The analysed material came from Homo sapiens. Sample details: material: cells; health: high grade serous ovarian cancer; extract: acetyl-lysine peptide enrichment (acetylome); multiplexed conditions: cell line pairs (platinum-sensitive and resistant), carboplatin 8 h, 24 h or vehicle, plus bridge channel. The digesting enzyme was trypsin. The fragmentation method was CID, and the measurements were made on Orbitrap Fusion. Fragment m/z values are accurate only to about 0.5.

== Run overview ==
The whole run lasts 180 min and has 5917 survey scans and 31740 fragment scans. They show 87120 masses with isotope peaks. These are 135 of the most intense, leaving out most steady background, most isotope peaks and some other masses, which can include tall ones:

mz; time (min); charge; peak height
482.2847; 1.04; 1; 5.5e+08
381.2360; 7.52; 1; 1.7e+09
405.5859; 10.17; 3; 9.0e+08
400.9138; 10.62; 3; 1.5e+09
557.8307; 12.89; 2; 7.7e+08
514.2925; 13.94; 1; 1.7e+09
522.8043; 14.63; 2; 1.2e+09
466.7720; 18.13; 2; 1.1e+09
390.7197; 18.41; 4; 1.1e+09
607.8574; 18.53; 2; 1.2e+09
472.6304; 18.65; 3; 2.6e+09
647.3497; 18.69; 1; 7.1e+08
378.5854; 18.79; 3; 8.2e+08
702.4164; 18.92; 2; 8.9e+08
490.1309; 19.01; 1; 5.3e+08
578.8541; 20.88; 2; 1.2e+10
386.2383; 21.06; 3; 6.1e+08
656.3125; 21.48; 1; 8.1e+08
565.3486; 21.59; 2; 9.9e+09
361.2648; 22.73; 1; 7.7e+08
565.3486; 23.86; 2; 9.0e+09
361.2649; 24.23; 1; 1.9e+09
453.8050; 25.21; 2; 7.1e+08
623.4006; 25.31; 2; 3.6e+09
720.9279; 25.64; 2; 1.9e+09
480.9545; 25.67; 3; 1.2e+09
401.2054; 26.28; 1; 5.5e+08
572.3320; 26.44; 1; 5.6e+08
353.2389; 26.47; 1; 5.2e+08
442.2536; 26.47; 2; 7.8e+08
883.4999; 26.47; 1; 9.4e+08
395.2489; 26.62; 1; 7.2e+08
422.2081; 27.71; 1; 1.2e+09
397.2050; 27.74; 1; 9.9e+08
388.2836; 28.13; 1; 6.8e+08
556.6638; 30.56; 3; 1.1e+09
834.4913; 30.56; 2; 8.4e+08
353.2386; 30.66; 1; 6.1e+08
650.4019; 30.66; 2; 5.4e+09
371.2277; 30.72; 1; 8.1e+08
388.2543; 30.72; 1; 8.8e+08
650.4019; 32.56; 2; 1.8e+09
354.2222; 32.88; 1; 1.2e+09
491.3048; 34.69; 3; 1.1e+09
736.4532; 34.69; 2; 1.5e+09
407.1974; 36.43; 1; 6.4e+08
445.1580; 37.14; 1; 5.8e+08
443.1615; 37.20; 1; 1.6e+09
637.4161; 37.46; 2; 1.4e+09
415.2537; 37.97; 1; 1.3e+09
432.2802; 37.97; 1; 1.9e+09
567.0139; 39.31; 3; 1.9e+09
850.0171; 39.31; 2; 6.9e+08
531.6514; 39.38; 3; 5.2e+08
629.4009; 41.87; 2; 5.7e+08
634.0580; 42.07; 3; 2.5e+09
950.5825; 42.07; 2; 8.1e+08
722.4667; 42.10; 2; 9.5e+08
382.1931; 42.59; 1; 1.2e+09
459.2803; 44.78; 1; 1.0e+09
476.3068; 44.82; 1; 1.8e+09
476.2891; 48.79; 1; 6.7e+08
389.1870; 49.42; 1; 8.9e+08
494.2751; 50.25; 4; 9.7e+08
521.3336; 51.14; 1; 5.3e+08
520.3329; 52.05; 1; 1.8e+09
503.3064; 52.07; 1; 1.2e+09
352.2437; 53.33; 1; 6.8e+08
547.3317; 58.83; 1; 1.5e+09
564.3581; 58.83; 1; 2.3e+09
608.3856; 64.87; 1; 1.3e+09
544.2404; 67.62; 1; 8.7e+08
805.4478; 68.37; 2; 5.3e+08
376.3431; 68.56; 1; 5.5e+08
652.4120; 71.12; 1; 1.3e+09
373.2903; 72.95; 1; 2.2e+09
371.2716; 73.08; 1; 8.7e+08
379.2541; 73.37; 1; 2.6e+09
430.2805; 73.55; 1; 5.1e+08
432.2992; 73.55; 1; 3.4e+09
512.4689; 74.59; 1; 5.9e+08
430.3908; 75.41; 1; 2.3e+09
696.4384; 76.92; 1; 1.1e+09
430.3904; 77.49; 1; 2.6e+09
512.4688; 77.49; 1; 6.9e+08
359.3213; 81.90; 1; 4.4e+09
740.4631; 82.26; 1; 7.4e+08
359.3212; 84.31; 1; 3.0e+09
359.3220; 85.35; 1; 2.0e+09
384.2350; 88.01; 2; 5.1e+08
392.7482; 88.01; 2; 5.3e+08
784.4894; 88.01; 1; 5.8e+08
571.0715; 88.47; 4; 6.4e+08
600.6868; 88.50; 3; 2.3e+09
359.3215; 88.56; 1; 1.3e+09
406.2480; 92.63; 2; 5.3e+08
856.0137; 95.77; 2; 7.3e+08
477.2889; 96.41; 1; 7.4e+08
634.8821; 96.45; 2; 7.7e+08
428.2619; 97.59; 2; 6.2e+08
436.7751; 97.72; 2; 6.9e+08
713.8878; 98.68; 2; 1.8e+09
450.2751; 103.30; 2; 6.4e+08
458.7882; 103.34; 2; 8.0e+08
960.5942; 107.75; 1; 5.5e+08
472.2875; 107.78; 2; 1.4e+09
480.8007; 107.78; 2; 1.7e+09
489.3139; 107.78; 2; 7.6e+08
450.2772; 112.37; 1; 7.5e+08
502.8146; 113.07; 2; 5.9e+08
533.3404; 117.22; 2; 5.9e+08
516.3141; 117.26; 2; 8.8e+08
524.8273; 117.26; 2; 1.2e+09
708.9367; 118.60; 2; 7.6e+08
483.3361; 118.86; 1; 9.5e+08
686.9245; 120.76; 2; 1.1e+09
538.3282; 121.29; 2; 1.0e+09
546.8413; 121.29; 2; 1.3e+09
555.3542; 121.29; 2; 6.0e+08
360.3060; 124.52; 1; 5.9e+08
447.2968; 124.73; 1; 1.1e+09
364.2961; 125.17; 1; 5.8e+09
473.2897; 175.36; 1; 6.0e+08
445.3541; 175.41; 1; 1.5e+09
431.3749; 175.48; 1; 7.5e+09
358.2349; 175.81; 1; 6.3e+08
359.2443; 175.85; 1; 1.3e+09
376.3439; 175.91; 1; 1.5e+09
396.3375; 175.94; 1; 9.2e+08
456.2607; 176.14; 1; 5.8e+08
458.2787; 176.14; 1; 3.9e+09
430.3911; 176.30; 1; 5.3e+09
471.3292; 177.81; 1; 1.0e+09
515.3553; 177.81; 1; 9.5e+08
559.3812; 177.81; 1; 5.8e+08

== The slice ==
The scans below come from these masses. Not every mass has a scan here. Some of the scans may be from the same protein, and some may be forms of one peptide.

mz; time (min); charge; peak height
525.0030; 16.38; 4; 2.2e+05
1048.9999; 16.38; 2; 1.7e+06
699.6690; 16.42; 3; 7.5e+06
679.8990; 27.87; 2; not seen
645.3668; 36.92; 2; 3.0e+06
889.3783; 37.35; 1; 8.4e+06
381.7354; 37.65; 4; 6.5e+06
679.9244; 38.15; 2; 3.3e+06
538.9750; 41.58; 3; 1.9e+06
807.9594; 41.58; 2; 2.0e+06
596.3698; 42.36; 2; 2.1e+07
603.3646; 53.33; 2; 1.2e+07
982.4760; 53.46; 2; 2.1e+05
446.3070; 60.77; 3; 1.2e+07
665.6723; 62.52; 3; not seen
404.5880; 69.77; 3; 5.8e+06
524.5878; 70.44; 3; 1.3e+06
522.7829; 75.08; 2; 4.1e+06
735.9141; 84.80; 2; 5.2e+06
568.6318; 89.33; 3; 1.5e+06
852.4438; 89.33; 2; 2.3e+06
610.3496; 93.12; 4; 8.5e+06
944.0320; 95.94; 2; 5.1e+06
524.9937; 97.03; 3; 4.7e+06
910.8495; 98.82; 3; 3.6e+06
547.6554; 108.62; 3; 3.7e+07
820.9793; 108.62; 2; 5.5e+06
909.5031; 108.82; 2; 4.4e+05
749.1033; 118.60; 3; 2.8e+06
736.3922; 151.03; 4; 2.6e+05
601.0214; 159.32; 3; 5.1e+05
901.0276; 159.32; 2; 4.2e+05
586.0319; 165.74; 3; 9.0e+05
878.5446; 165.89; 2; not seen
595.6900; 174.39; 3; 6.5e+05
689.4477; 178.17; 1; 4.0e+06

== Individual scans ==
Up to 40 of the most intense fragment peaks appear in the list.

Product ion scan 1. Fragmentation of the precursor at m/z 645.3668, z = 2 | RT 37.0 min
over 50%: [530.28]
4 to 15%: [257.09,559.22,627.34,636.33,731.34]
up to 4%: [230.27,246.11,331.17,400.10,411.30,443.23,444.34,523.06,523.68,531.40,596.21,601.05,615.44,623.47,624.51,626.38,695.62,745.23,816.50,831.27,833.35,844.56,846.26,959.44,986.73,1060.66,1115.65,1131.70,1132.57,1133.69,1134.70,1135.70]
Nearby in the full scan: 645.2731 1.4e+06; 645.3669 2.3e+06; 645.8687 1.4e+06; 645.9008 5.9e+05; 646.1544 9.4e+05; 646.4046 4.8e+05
Call: [+229.1629]-TLDSVAK[+42.0106]ER (confidence 99%)
Protein: Prelamin-A/C (LMNA, P02545)
Annotated peaks: b3 (559.22) | y5-NH3 (627.34) | prec-H2O++ (636.33) | y6 (731.34) | b5 (745.23) | y8 (959.44) | b7 (986.73) | b8 (1115.65)

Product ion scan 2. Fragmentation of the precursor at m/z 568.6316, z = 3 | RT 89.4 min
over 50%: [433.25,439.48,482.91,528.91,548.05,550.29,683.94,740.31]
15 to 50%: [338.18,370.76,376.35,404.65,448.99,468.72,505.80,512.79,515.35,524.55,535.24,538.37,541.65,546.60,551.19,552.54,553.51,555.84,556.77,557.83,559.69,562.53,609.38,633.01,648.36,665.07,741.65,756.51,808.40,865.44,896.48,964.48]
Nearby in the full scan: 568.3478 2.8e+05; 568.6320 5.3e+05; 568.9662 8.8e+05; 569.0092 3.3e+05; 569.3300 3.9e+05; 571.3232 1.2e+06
Call: [+229.1629]-SAFLC[+57.0215]GVMK[+42.0106]TYR (confidence 99%)
Protein: Heterogeneous nuclear ribonucleoprotein Q (SYNCRIP, O60506) (or a close relative)
Annotated peaks: y2 (338.18) | y5++ (370.76) | b6++ (433.25) | y7++ (448.99) | b7++ (482.91) | y8++ (528.91) | b3 (535.24) | y4 (609.38) | b4 (648.36) | b10++ (683.94) | y5 (740.31) | b11-H2O++ (756.51) | b5 (808.40) | b6 (865.44) | y7 (896.48) | b7 (964.48)

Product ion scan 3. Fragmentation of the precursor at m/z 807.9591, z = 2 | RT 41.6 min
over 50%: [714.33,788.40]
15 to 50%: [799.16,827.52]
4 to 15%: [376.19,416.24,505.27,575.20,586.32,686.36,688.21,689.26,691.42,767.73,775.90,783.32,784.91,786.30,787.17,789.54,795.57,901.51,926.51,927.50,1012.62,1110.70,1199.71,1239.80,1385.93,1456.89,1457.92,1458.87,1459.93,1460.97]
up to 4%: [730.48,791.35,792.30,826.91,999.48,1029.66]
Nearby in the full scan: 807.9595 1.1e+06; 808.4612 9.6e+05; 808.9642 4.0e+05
Call: [+229.1629]-GEK[+42.0106]QIPGEEK[+229.1629] (confidence 99%)
Protein: Bromodomain-containing protein 7 (BRD7, Q9NPI1)
Annotated peaks: y1 (376.19) | b2 (416.24) | y2 (505.27) | b3 (586.32) | a4 (686.36) | y4 (691.42) | b4 (714.33) | y5 (788.40) | y5 isotope (789.54) | prec-H2O++ (799.16) | b5 (827.52) | y6 (901.51) | y7-NH3 (1012.62) | y7 (1029.66) | b8 (1110.70) | y8 (1199.71) | b9 (1239.80)

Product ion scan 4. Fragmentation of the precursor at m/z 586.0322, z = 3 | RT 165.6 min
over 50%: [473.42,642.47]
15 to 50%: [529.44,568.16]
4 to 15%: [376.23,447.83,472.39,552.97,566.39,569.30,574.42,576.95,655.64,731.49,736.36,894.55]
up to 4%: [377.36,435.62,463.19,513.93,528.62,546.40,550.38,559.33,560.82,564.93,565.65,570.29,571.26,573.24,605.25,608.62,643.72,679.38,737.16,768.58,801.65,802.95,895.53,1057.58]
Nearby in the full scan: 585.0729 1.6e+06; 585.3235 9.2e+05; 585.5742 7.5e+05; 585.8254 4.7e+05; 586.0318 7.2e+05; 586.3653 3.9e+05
Call: [+229.1629]-AFIAVYYLLPK[+229.1629] (confidence 99%)
Protein: Cyclin-D1-binding protein 1 (CCNDBP1, O95273)
Annotated peaks: y1 (376.23) | y1 isotope (377.36) | b6++ (447.83) | y2 (473.42) | b7++ (529.44) | b8-H2O++ (576.95) | b9++ (642.47) | b5 (731.49) | b6 (894.55) | b6 isotope (895.53) | b7 (1057.58)

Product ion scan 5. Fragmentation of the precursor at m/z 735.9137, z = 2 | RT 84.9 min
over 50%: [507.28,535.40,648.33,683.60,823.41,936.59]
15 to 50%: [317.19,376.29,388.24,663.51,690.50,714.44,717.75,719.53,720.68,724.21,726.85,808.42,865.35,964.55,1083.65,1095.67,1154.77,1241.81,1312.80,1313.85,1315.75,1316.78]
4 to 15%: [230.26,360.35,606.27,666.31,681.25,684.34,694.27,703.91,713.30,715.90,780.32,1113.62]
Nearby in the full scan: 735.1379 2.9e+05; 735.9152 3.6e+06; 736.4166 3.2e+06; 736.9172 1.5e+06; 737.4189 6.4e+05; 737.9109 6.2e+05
Relative to scan 2, the neutral mass is about 233.06 Da lighter. Recurring here: that scan's b3, b4, b5, b6 and b7. Moved by the same mass: scan 2's y4 to 376.29 (y1 here), y7 to 663.51 (y4 here).
Call: [+229.1629]-SAFLC[+57.0215]GVMK[+229.1629] (confidence 99%)
Protein: Heterogeneous nuclear ribonucleoprotein Q (SYNCRIP, O60506) (or a close relative)
Annotated peaks: b1 (317.19) | a2 (360.35) | y1 (376.29) | b2 (388.24) | y2 or a3 (507.28) | b3 (535.40) | y3 (606.27) | b4 (648.33) | y4 (663.51) | prec-H2O++ (726.85) | b5 (808.42) | y5 (823.41) | b6 (865.35) | y6 (936.59) | b7 (964.55) | y7 (1083.65) | b8 (1095.67) | y8 (1154.77)

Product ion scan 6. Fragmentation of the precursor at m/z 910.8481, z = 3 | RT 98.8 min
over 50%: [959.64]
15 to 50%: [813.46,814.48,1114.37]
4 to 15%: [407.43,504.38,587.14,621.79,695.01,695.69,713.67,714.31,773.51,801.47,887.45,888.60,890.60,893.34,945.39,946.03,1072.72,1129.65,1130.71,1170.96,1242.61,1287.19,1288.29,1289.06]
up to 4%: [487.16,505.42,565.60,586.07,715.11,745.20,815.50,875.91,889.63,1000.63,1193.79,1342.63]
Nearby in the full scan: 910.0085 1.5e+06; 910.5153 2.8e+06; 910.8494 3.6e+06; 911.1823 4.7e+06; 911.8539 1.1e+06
Call: none found

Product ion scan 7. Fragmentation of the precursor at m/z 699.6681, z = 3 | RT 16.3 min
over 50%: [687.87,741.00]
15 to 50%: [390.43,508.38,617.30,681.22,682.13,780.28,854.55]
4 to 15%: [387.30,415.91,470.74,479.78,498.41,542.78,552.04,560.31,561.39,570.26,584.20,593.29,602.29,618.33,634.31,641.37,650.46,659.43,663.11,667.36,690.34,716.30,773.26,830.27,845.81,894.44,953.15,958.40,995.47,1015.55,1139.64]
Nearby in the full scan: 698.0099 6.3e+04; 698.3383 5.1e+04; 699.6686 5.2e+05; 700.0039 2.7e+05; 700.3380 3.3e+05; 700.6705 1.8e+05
Call: [+229.1629]-GSGGGGGGGGQGSTNYGK[+42.0106]SQR (confidence 99%)
Protein: a variant or close relative of Heterogeneous nuclear ribonucleoprotein A/B (HNRNPAB, Q99729)
Annotated peaks: y3 (390.43) | b10++ (415.91) | b11-H2O++ (470.74) | b11++ (479.78) | y8++ (498.41) | b12++ (508.38) | b13-H2O++ (542.78) | b13++ (552.04) | y4 (560.31) | y10++ (570.26) | b6-H2O (584.20) | b14-H2O++ (593.29) | y5 (617.30) | y5 isotope (618.33) | y11++ (634.31) | b7-H2O (641.37) | b15-H2O++ (650.46) | y12++ (663.11) | b8 (716.30) | b16++ (741.00) | b9 (773.26) | y6 (780.28) | b10 (830.27) | b18-H2O++ or b18-NH3++ (845.81) | b18++ (854.55) | y7 (894.44) | b11 (958.40) | y8 (995.47) | b12 (1015.55) | y10 (1139.64)

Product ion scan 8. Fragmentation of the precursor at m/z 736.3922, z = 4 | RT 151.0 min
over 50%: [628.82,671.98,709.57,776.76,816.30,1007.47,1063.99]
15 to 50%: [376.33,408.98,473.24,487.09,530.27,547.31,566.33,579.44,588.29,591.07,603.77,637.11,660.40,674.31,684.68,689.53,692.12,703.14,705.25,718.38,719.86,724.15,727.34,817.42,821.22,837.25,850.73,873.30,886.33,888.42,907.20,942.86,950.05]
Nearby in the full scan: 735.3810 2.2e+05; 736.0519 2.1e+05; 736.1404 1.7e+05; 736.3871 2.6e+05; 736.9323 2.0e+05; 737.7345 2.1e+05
Call: [+229.1629]-IREYFGEFGEIEAIELPMDPK[+229.1629] isolated at M+1 (confidence 99%)
Protein: Heterogeneous nuclear ribonucleoprotein A/B (HNRNPAB, Q99729)
Annotated peaks: y1 (376.33) | y2 (473.24) | y3 (588.29) | y5 (816.30) | y5 isotope (817.42) | b12++ (850.73) | b13++ (886.33) | b14++ (942.86) | b15++ (1007.47) | b16++ (1063.99)

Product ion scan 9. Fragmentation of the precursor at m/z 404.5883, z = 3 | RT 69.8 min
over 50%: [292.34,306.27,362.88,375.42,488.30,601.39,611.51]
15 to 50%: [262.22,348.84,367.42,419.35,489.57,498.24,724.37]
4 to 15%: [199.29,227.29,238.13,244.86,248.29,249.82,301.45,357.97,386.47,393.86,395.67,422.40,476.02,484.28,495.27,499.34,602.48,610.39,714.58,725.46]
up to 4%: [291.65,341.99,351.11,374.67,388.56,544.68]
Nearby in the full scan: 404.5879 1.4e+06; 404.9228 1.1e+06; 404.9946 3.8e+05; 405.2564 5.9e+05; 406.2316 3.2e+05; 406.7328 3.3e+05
Call: [+229.1629]-HMLLLLSR (confidence 99%)
Protein: Protein-glutamine gamma-glutamyltransferase K (TGM1, P22735)
Annotated peaks: y4++ (244.86) | b2++ (249.82) | y2 (262.22) | y5++ (301.45) | b3++ (306.27) | y6-H2O++ (348.84) | y6++ (357.97) | b4++ (362.88) | b1 (367.42) | y3 (375.42) | b5++ (419.35) | b6++ (476.02) | y4 (488.30) | b2 (498.24) | b2 isotope (499.34) | y5 (601.39) | y5 isotope (602.48) | b3 (611.51) | y6 (714.58) | b4 (724.37) | b4 isotope (725.46)

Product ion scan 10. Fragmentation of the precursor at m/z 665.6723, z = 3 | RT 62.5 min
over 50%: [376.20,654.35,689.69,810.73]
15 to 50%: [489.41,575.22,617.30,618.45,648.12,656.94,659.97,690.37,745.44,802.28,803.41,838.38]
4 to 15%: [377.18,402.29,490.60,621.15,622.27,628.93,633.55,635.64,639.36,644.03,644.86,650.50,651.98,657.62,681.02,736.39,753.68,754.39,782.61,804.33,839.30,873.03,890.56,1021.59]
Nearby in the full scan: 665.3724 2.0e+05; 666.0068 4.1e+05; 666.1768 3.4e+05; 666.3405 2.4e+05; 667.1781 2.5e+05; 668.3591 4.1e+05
Call: [+229.1629]-SNEDQSMGNWQIK[+229.1629] (confidence 99%)
Protein: Prelamin-A/C (LMNA, P02545)
Annotated peaks: y1 (376.20) | y1 isotope (377.18) | y4++ or b5++ (402.29) | y2 (489.41) | y2 isotope (490.60) | y3 (617.30) | y3 isotope (618.45) | y9-H2O++ (651.98) | prec-H2O+++ (659.97) | b10-H2O++ (681.02) | b10++ (689.69) | b11++ (753.68) | y4 or b5 (803.41) | b12++ (810.73) | b7 (1021.59)

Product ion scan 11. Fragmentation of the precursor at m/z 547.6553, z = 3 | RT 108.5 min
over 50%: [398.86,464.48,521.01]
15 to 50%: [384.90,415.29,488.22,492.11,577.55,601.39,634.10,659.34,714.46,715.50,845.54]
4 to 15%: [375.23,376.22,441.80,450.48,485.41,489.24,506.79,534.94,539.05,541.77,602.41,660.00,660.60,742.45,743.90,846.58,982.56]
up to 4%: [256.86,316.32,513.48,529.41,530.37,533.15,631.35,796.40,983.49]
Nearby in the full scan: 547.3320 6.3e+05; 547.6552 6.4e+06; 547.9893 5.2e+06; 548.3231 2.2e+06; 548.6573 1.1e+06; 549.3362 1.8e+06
Relative to scan 9, this peptide measures about 429.20 Da heavier. The peaks in common include scan 9's y3, y4, y5 and y6. Shifted by that mass, divided by the ion's charge: scan 9's b1 to 796.40 (b5 here), b2++ to 464.48 (b6++ here), b3++ to 521.01 (b7++ here), b4++ to 577.55 (b8++ here), b5++ to 634.10 (b9++ here).
Call: [+229.1629]-GQPFHMLLLLSR (confidence 99%)
Protein: Protein-glutamine gamma-glutamyltransferase K (TGM1, P22735)
Annotated peaks: y3 (375.23) | b5++ (398.86) | b2 (415.29) | b6++ (464.48) | y4 (488.22) | y4 isotope (489.24) | y8++ (492.11) | b7++ (521.01) | b8++ (577.55) | y5 (601.39) | y5 isotope (602.41) | a4 (631.35) | b9++ (634.10) | b4 (659.34) | y6 (714.46) | y6 isotope (715.50) | b5 (796.40) | y7 (845.54) | y7 isotope (846.58) | y8 (982.56) | y8 isotope (983.49)

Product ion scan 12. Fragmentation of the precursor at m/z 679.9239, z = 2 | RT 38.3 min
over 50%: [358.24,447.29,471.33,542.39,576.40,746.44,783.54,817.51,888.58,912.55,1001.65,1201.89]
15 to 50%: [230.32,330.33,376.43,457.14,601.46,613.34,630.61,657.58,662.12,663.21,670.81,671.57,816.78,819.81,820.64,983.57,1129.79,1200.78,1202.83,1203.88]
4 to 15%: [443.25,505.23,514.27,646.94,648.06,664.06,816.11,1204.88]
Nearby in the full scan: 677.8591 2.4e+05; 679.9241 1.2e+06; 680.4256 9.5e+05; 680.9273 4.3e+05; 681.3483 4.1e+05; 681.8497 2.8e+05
Call: [+229.1629]-QLAAK[+42.0106]EAK[+229.1629] (confidence 99%)
Protein: Prelamin-A/C (LMNA, P02545)
Annotated peaks: a1 (330.33) | b1 (358.24) | y1 (376.43) | a2 (443.25) | y2 (447.29) | b2 (471.33) | a3 (514.27) | b3 (542.39) | y3 (576.40) | b4 (613.34) | prec-H2O++ (670.81) | y4 (746.44) | b5 (783.54) | y5 (817.51) | y6 (888.58) | b6 (912.55) | b7 (983.57) | y7 (1001.65)

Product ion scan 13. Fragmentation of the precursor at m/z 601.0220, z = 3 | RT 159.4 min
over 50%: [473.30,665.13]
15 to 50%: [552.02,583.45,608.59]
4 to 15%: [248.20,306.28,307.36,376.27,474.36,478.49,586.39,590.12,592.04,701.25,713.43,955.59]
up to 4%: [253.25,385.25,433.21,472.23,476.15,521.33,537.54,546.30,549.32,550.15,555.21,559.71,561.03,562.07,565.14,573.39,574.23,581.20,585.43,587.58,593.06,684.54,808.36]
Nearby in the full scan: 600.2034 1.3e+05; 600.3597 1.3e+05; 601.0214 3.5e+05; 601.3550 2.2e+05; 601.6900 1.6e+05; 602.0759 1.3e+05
Call: [+229.1629]-FM[+15.9949]NAVFFLLPK[+229.1629] (confidence 99%)
Protein: DNA-dependent protein kinase catalytic subunit (PRKDC, P78527)
Annotated peaks: y1 (376.27) | y2 (473.30) | y2 isotope (474.36) | b6++ (478.49) | b7++ (552.02) | y3 (586.39) | y3 isotope (587.58) | b8++ (608.59) | b9++ (665.13) | b5 (808.36) | b6 (955.59)

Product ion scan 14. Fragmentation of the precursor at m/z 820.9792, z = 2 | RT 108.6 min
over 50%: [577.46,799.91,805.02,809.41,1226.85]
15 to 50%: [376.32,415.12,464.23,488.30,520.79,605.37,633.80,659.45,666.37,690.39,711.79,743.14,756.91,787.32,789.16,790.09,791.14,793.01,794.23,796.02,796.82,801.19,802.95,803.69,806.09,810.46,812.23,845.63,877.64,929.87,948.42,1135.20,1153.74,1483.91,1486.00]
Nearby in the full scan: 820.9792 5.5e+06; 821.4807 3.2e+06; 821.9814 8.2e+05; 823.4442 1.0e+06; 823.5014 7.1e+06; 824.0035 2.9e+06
The same neutral mass as scan 11, in a different charge state and at about the same time. Shared peaks include that scan's b2, b4, b7++, b8++, y4 and y7.
Call: [+229.1629]-GQPFHMLLLLSR (confidence 99%)
Protein: Protein-glutamine gamma-glutamyltransferase K (TGM1, P22735)
Annotated peaks: b2 (415.12) | y4 (488.30) | b7++ (520.79) | b8++ (577.46) | b4 (659.45) | prec-H2O++ (812.23) | y7 (845.63) | b8 (1153.74) | y10 (1226.85)

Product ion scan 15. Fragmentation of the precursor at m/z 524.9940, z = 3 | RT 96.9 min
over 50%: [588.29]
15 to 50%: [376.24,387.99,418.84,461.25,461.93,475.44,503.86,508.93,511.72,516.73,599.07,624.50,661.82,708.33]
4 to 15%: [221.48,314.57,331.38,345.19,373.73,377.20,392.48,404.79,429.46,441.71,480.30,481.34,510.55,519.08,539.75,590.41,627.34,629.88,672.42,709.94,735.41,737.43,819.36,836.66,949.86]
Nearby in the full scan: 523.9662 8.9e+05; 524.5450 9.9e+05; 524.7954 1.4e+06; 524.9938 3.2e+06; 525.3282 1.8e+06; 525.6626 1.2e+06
Call: [+229.1629]-RGFVFITFK[+229.1629] (confidence 99%)
Protein: Heterogeneous nuclear ribonucleoprotein A/B (HNRNPAB, Q99729)
Annotated peaks: b4++ (345.19) | y1 (376.24) | y1 isotope (377.20) | b5++ (418.84) | b6++ (475.44) | prec-H2O+++ (519.08) | b3 (590.41) | y3 (624.50) | y4 (737.43) | b5 (836.66) | b6 (949.86)

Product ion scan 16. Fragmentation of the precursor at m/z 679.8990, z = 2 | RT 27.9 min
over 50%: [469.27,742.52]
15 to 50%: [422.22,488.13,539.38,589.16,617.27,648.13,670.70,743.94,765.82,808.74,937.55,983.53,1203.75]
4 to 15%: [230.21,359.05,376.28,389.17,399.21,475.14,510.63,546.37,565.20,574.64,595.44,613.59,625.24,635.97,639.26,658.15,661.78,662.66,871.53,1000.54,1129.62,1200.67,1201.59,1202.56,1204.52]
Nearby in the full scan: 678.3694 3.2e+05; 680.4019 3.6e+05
Call: [+229.1629]-EEEPVK[+42.0106]K[+229.1629] (confidence 98%)
Protein: Heterogeneous nuclear ribonucleoprotein A/B (HNRNPAB, Q99729) (or a close relative)
Annotated peaks: b1 (359.05) | y1 (376.28) | b2 (488.13) | y2 (546.37) | a3 (589.16) | b3 (617.27) | prec-H2O++ (670.70) | y4 (742.52) | y5 (871.53) | b6 (983.53) | y6 (1000.54)

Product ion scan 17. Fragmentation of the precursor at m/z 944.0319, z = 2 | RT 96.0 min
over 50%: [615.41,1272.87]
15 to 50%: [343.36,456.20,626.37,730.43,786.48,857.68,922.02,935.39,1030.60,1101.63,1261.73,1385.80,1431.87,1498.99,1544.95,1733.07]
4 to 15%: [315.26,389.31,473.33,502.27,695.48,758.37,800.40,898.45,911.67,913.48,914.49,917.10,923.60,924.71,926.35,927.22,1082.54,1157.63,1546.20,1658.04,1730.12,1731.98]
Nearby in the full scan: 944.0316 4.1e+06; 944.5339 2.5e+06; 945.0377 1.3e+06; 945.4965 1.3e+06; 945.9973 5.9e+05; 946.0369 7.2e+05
Call: [+229.1629]-ILK[+42.0106]C[+57.0215]AGNEDIITLR (confidence 99%)
Protein: Proliferating cell nuclear antigen (PCNA, P12004)
Annotated peaks: a1 (315.26) | b1 (343.36) | y3 (389.31) | b2 (456.20) | y4 (502.27) | y5 (615.41) | b3 (626.37) | y6 (730.43) | a4 (758.37) | b4 (786.48) | b12++ (800.40) | b5 (857.68) | b6 (914.49) | prec-H2O++ (935.39) | y9 (1030.60) | y10 (1101.63) | b8 (1157.63) | y11 (1261.73) | b9 (1272.87) | b10 (1385.80) | y12 (1431.87) | b11 (1498.99) | y13 (1544.95)

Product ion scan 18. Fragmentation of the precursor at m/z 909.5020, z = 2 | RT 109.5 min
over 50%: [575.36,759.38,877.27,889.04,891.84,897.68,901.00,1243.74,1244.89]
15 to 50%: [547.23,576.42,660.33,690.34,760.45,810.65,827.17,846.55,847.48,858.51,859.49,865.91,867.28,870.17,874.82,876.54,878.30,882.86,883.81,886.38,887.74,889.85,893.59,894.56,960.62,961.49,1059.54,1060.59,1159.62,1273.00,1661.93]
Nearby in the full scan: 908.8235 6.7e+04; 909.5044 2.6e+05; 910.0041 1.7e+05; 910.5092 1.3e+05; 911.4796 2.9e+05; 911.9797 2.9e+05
Call: [+229.1629]-EGMLVVNGVDLLSSR (confidence 99%)
Protein: Protein-glutamine gamma-glutamyltransferase K (TGM1, P22735)
Annotated peaks: b3 (547.23) | y5 (575.36) | y5 isotope (576.42) | b4 (660.33) | y6 (690.34) | b5 (759.38) | b5 isotope (760.45) | y8 (846.55) | b6 (858.51) | y9 (960.62) | y9 isotope (961.49) | y10 (1059.54) | b10 (1243.74)

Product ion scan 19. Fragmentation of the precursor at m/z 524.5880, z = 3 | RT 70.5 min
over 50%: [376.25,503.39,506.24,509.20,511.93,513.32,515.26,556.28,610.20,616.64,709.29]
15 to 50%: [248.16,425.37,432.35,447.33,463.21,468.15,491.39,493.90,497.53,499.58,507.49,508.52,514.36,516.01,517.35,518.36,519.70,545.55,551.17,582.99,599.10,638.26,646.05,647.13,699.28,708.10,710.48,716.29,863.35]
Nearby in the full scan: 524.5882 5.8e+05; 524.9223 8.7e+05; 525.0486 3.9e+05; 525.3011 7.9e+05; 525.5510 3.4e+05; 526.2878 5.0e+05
Call: [+229.1629]-C[+57.0215]GYVFC[+57.0215]MLHR (confidence 99%)
Protein: AN1-type zinc finger protein 3 (ZFAND3, Q9H8U3)
Annotated peaks: y3 (425.37) | y6++ (432.35) | b2 (447.33) | b6++ (509.20) | y4 (556.28) | b3 (610.20) | b9++ (699.28) | b4 (709.29) | b4 isotope (710.48) | y5 (716.29) | y6 (863.35)

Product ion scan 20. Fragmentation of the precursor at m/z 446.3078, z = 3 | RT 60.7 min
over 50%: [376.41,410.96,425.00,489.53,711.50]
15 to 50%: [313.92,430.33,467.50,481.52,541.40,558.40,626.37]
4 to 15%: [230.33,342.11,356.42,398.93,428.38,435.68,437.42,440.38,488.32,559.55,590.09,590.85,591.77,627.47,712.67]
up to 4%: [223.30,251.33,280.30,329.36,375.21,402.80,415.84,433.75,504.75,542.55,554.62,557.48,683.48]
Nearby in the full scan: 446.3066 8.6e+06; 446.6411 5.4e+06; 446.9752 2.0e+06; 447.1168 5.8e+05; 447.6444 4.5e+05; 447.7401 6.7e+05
Call: [+229.1629]-VVLK[+42.0106]HLK[+229.1629] (confidence 99%)
Protein: DNA-dependent protein kinase catalytic subunit (PRKDC, P78527)
Annotated peaks: y3++ (313.92) | b1 (329.36) | b4++ (356.42) | y1 (376.41) | y4++ (398.93) | b5++ (425.00) | b2 (428.38) | b6++ (481.52) | y2 (489.53) | b3 (541.40) | b3 isotope (542.55) | y3 (626.37) | y3 isotope (627.47) | b4 (711.50) | b4 isotope (712.67)

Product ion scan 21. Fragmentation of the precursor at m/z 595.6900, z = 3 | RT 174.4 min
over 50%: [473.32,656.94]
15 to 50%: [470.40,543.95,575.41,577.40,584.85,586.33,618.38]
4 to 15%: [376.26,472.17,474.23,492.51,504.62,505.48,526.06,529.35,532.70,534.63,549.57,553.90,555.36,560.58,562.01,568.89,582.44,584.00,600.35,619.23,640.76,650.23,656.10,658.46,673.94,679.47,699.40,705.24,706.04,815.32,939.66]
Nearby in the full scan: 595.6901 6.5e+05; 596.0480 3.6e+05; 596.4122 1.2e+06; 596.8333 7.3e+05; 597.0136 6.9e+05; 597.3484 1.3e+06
Relative to scan 13, this peptide measures about 16.00 Da lighter. Recurring here: scan 13's y1, y2 and y3. Moved by the same mass, divided by the ion's charge: scan 13's b6 to 939.66, b6++ to 470.40, b7++ to 543.95, b8++ to 600.35, b9++ to 656.94.
Call: [+229.1629]-FMNAVFFLLPK[+229.1629] (confidence 99%)
Protein: DNA-dependent protein kinase catalytic subunit (PRKDC, P78527)
Annotated peaks: y1 (376.26) | b6++ (470.40) | y2 (473.32) | y2 isotope (474.23) | b7++ (543.95) | y8++ (582.44) | y3 (586.33) | b8++ (600.35) | b9++ (656.94) | y4 (699.40) | b6 (939.66)

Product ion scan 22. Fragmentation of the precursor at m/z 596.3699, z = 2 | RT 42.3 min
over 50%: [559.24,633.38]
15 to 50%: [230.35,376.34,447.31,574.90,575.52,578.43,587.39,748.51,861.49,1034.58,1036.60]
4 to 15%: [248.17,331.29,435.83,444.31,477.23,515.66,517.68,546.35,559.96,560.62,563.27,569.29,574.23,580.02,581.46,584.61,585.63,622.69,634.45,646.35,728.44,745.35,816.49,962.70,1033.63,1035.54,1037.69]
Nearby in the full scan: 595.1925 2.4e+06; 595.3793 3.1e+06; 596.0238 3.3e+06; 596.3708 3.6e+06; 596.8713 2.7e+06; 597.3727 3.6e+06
Relative to scan 1, this peptide measures about 97.99 Da lighter. The peaks in common include that scan's b3 and b5. Shifted by that mass: that scan's y6 to 633.38 (y4 here), y8 to 861.49 (y6 here).
Call: [+229.1629]-TLDSVAK[+229.1629] (confidence 99%)
Protein: Prelamin-A/C (LMNA, P02545)
Annotated peaks: b1 (331.29) | y1 (376.34) | b2 (444.31) | y2 (447.31) | y3 (546.35) | b3 (559.24) | prec-H2O++ (587.39) | y4 (633.38) | y4 isotope (634.45) | b4 (646.35) | b5-NH3 (728.44) | b5 (745.35) | y5 (748.51) | b6 (816.49) | y6 (861.49)

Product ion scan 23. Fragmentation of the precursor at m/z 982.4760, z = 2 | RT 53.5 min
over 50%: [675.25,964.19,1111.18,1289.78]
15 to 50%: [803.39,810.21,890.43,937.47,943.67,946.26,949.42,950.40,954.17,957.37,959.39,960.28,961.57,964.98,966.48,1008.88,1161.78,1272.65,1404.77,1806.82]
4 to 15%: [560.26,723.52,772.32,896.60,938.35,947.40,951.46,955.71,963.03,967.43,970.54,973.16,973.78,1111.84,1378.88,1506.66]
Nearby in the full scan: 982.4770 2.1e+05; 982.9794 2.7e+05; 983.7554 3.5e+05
Call: [+229.1629]-SNEDQSMGNWQIK[+42.0106]R (confidence 99%)
Protein: Prelamin-A/C (LMNA, P02545)
Annotated peaks: b3 (560.26) | b4 (675.25) | y5 (772.32) | b5 (803.39) | b6 (890.43) | y7 (943.67) | prec-H2O++ (973.78) | y9 (1161.78) | y10-NH3 (1272.65) | y10 (1289.78) | b10 (1378.88) | y11 (1404.77) | b11 (1506.66)

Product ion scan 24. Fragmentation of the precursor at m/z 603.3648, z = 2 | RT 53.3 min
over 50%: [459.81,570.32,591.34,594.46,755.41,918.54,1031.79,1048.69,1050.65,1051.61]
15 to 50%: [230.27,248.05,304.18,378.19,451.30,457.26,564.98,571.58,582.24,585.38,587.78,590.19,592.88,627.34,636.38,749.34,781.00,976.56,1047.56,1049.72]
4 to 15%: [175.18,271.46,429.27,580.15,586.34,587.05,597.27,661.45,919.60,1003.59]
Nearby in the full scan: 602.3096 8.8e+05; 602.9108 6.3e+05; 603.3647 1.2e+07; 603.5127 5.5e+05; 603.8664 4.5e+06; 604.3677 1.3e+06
Call: [+229.1629]-GK[+42.0106]LGQYIR (confidence 99%)
Protein: Na(+)/H(+) exchange regulatory cofactor NHE-RF1 (NHERF1, O14745)
Annotated peaks: y1 (175.18) | b5++ (378.19) | a2 (429.27) | y3 (451.30) | b2 (457.26) | b6++ (459.81) | b3 (570.32) | prec-H2O++ (594.46) | b4 (627.34) | y5 (636.38) | y6 (749.34) | b5 (755.41) | b6 (918.54) | a7 (1003.59)

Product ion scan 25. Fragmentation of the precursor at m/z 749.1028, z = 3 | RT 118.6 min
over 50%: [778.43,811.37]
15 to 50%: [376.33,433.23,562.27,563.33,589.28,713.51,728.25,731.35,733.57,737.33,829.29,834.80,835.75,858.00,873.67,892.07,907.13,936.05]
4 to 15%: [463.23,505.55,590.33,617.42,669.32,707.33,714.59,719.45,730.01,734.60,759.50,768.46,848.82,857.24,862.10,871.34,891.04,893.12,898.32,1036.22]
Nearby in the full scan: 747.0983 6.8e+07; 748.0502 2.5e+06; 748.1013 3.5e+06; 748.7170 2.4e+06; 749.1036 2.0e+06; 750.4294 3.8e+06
Call: [+229.1629]-GALVVVNDLGGDFK[+42.0106]GVGK[+229.1629] (confidence 90%)
Protein: Peroxisomal multifunctional enzyme type 2 (HSD17B4, P51659)
Annotated peaks: y1 (376.33) | y2 (433.23) | y4 (589.28) | y4 isotope (590.33) | b5 (669.32) | y5 (759.50) | b6 (768.46) | b14++ (829.29) | b16++ (907.13)

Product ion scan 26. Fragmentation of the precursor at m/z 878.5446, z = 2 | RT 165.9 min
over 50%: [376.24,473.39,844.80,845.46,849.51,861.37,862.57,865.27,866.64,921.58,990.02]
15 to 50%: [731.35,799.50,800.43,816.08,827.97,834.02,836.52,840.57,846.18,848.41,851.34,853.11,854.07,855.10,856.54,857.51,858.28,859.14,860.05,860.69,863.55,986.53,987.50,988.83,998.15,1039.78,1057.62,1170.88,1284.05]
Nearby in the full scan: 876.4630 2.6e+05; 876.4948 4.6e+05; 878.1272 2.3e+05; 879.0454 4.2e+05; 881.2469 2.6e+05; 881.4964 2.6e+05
The same neutral mass as scan 4, in a different charge state and at about the same time. Shared peaks include scan 4's b5, b7, y1 and y2.
Call: [+229.1629]-AFIAVYYLLPK[+229.1629] (confidence 99%)
Protein: Cyclin-D1-binding protein 1 (CCNDBP1, O95273)
Annotated peaks: y1 (376.24) | y2 (473.39) | b5 (731.35) | y5 (862.57) | y5 isotope (863.55) | b7 (1057.62)

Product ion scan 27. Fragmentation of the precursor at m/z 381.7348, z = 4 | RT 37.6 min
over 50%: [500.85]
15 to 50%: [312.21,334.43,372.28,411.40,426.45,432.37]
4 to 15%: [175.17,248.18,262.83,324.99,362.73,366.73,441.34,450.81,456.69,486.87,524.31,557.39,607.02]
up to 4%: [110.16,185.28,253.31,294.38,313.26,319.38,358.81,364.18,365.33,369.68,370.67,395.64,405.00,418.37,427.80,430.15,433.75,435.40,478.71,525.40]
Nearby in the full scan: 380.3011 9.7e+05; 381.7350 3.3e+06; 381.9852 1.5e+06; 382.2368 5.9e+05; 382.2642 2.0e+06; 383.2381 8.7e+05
Call: no peptide assigned

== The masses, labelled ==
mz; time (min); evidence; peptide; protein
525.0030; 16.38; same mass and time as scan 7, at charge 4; [+229.1629]-GSGGGGGGGGQGSTNYGK[+42.0106]SQR; a variant or close relative of HNRNPAB
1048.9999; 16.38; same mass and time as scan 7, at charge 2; [+229.1629]-GSGGGGGGGGQGSTNYGK[+42.0106]SQR; a variant or close relative of HNRNPAB
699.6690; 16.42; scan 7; [+229.1629]-GSGGGGGGGGQGSTNYGK[+42.0106]SQR; a variant or close relative of HNRNPAB
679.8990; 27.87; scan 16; [+229.1629]-EEEPVK[+42.0106]K[+229.1629]; HNRNPAB (or a close relative)
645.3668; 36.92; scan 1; [+229.1629]-TLDSVAK[+42.0106]ER; LMNA
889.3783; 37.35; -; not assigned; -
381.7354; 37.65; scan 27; not assigned; -
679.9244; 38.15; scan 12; [+229.1629]-QLAAK[+42.0106]EAK[+229.1629]; LMNA
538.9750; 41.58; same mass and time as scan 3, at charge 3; [+229.1629]-GEK[+42.0106]QIPGEEK[+229.1629]; BRD7
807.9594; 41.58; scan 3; [+229.1629]-GEK[+42.0106]QIPGEEK[+229.1629]; BRD7
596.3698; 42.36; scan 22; [+229.1629]-TLDSVAK[+229.1629]; LMNA
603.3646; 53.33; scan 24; [+229.1629]-GK[+42.0106]LGQYIR; NHERF1
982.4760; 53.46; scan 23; [+229.1629]-SNEDQSMGNWQIK[+42.0106]R; LMNA
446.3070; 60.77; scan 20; [+229.1629]-VVLK[+42.0106]HLK[+229.1629]; PRKDC
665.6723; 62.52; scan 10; [+229.1629]-SNEDQSMGNWQIK[+229.1629]; LMNA
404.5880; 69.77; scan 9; [+229.1629]-HMLLLLSR; TGM1
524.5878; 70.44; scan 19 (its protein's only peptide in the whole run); [+229.1629]-C[+57.0215]GYVFC[+57.0215]MLHR; ZFAND3 (rests on one peptide)
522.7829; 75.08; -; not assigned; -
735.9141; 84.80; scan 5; [+229.1629]-SAFLC[+57.0215]GVMK[+229.1629]; SYNCRIP (or a close relative)
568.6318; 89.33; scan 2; [+229.1629]-SAFLC[+57.0215]GVMK[+42.0106]TYR; SYNCRIP (or a close relative)
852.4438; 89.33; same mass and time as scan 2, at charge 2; [+229.1629]-SAFLC[+57.0215]GVMK[+42.0106]TYR; SYNCRIP (or a close relative)
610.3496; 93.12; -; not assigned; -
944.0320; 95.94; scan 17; [+229.1629]-ILK[+42.0106]C[+57.0215]AGNEDIITLR; PCNA
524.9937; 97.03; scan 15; [+229.1629]-RGFVFITFK[+229.1629]; HNRNPAB
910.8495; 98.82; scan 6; not assigned; -
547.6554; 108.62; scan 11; [+229.1629]-GQPFHMLLLLSR; TGM1
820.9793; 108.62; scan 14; [+229.1629]-GQPFHMLLLLSR; TGM1
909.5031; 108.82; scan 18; [+229.1629]-EGMLVVNGVDLLSSR; TGM1
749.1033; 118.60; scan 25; [+229.1629]-GALVVVNDLGGDFK[+42.0106]GVGK[+229.1629]; HSD17B4
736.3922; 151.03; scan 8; [+229.1629]-IREYFGEFGEIEAIELPMDPK[+229.1629] isolated at M+1; HNRNPAB
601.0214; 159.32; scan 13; [+229.1629]-FM[+15.9949]NAVFFLLPK[+229.1629]; PRKDC
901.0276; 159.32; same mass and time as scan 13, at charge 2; [+229.1629]-FM[+15.9949]NAVFFLLPK[+229.1629]; PRKDC
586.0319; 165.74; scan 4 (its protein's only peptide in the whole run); [+229.1629]-AFIAVYYLLPK[+229.1629]; CCNDBP1 (rests on one peptide)
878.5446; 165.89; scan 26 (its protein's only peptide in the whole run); [+229.1629]-AFIAVYYLLPK[+229.1629]; CCNDBP1 (rests on one peptide)
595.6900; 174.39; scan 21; [+229.1629]-FMNAVFFLLPK[+229.1629]; PRKDC
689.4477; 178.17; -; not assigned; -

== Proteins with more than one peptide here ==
- Scans 1, 10, 12, 22 and 23: 5 peptides of Prelamin-A/C (LMNA, P02545). These scans cover residues 91-99, 312-319 and 458-471 of its 664 residues.
- Scans 2 and 5: 2 peptides of Heterogeneous nuclear ribonucleoprotein Q (SYNCRIP, O60506). These scans cover residues 92-103 of its 623 residues. Each could also come from a close relative.
- Scans 7, 8, 15 and 16: 4 peptides of Heterogeneous nuclear ribonucleoprotein A/B (HNRNPAB, Q99729) or of its close relatives.
- Scans 9, 11, 14 and 18: 3 peptides of Protein-glutamine gamma-glutamyltransferase K (TGM1, P22735). These scans cover residues 107-121 and 144-155 of its 817 residues.
- Scans 13, 20 and 21: 2 peptides of DNA-dependent protein kinase catalytic subunit (PRKDC, P78527). These scans cover residues 829-835 and 2378-2388 of its 4128 residues.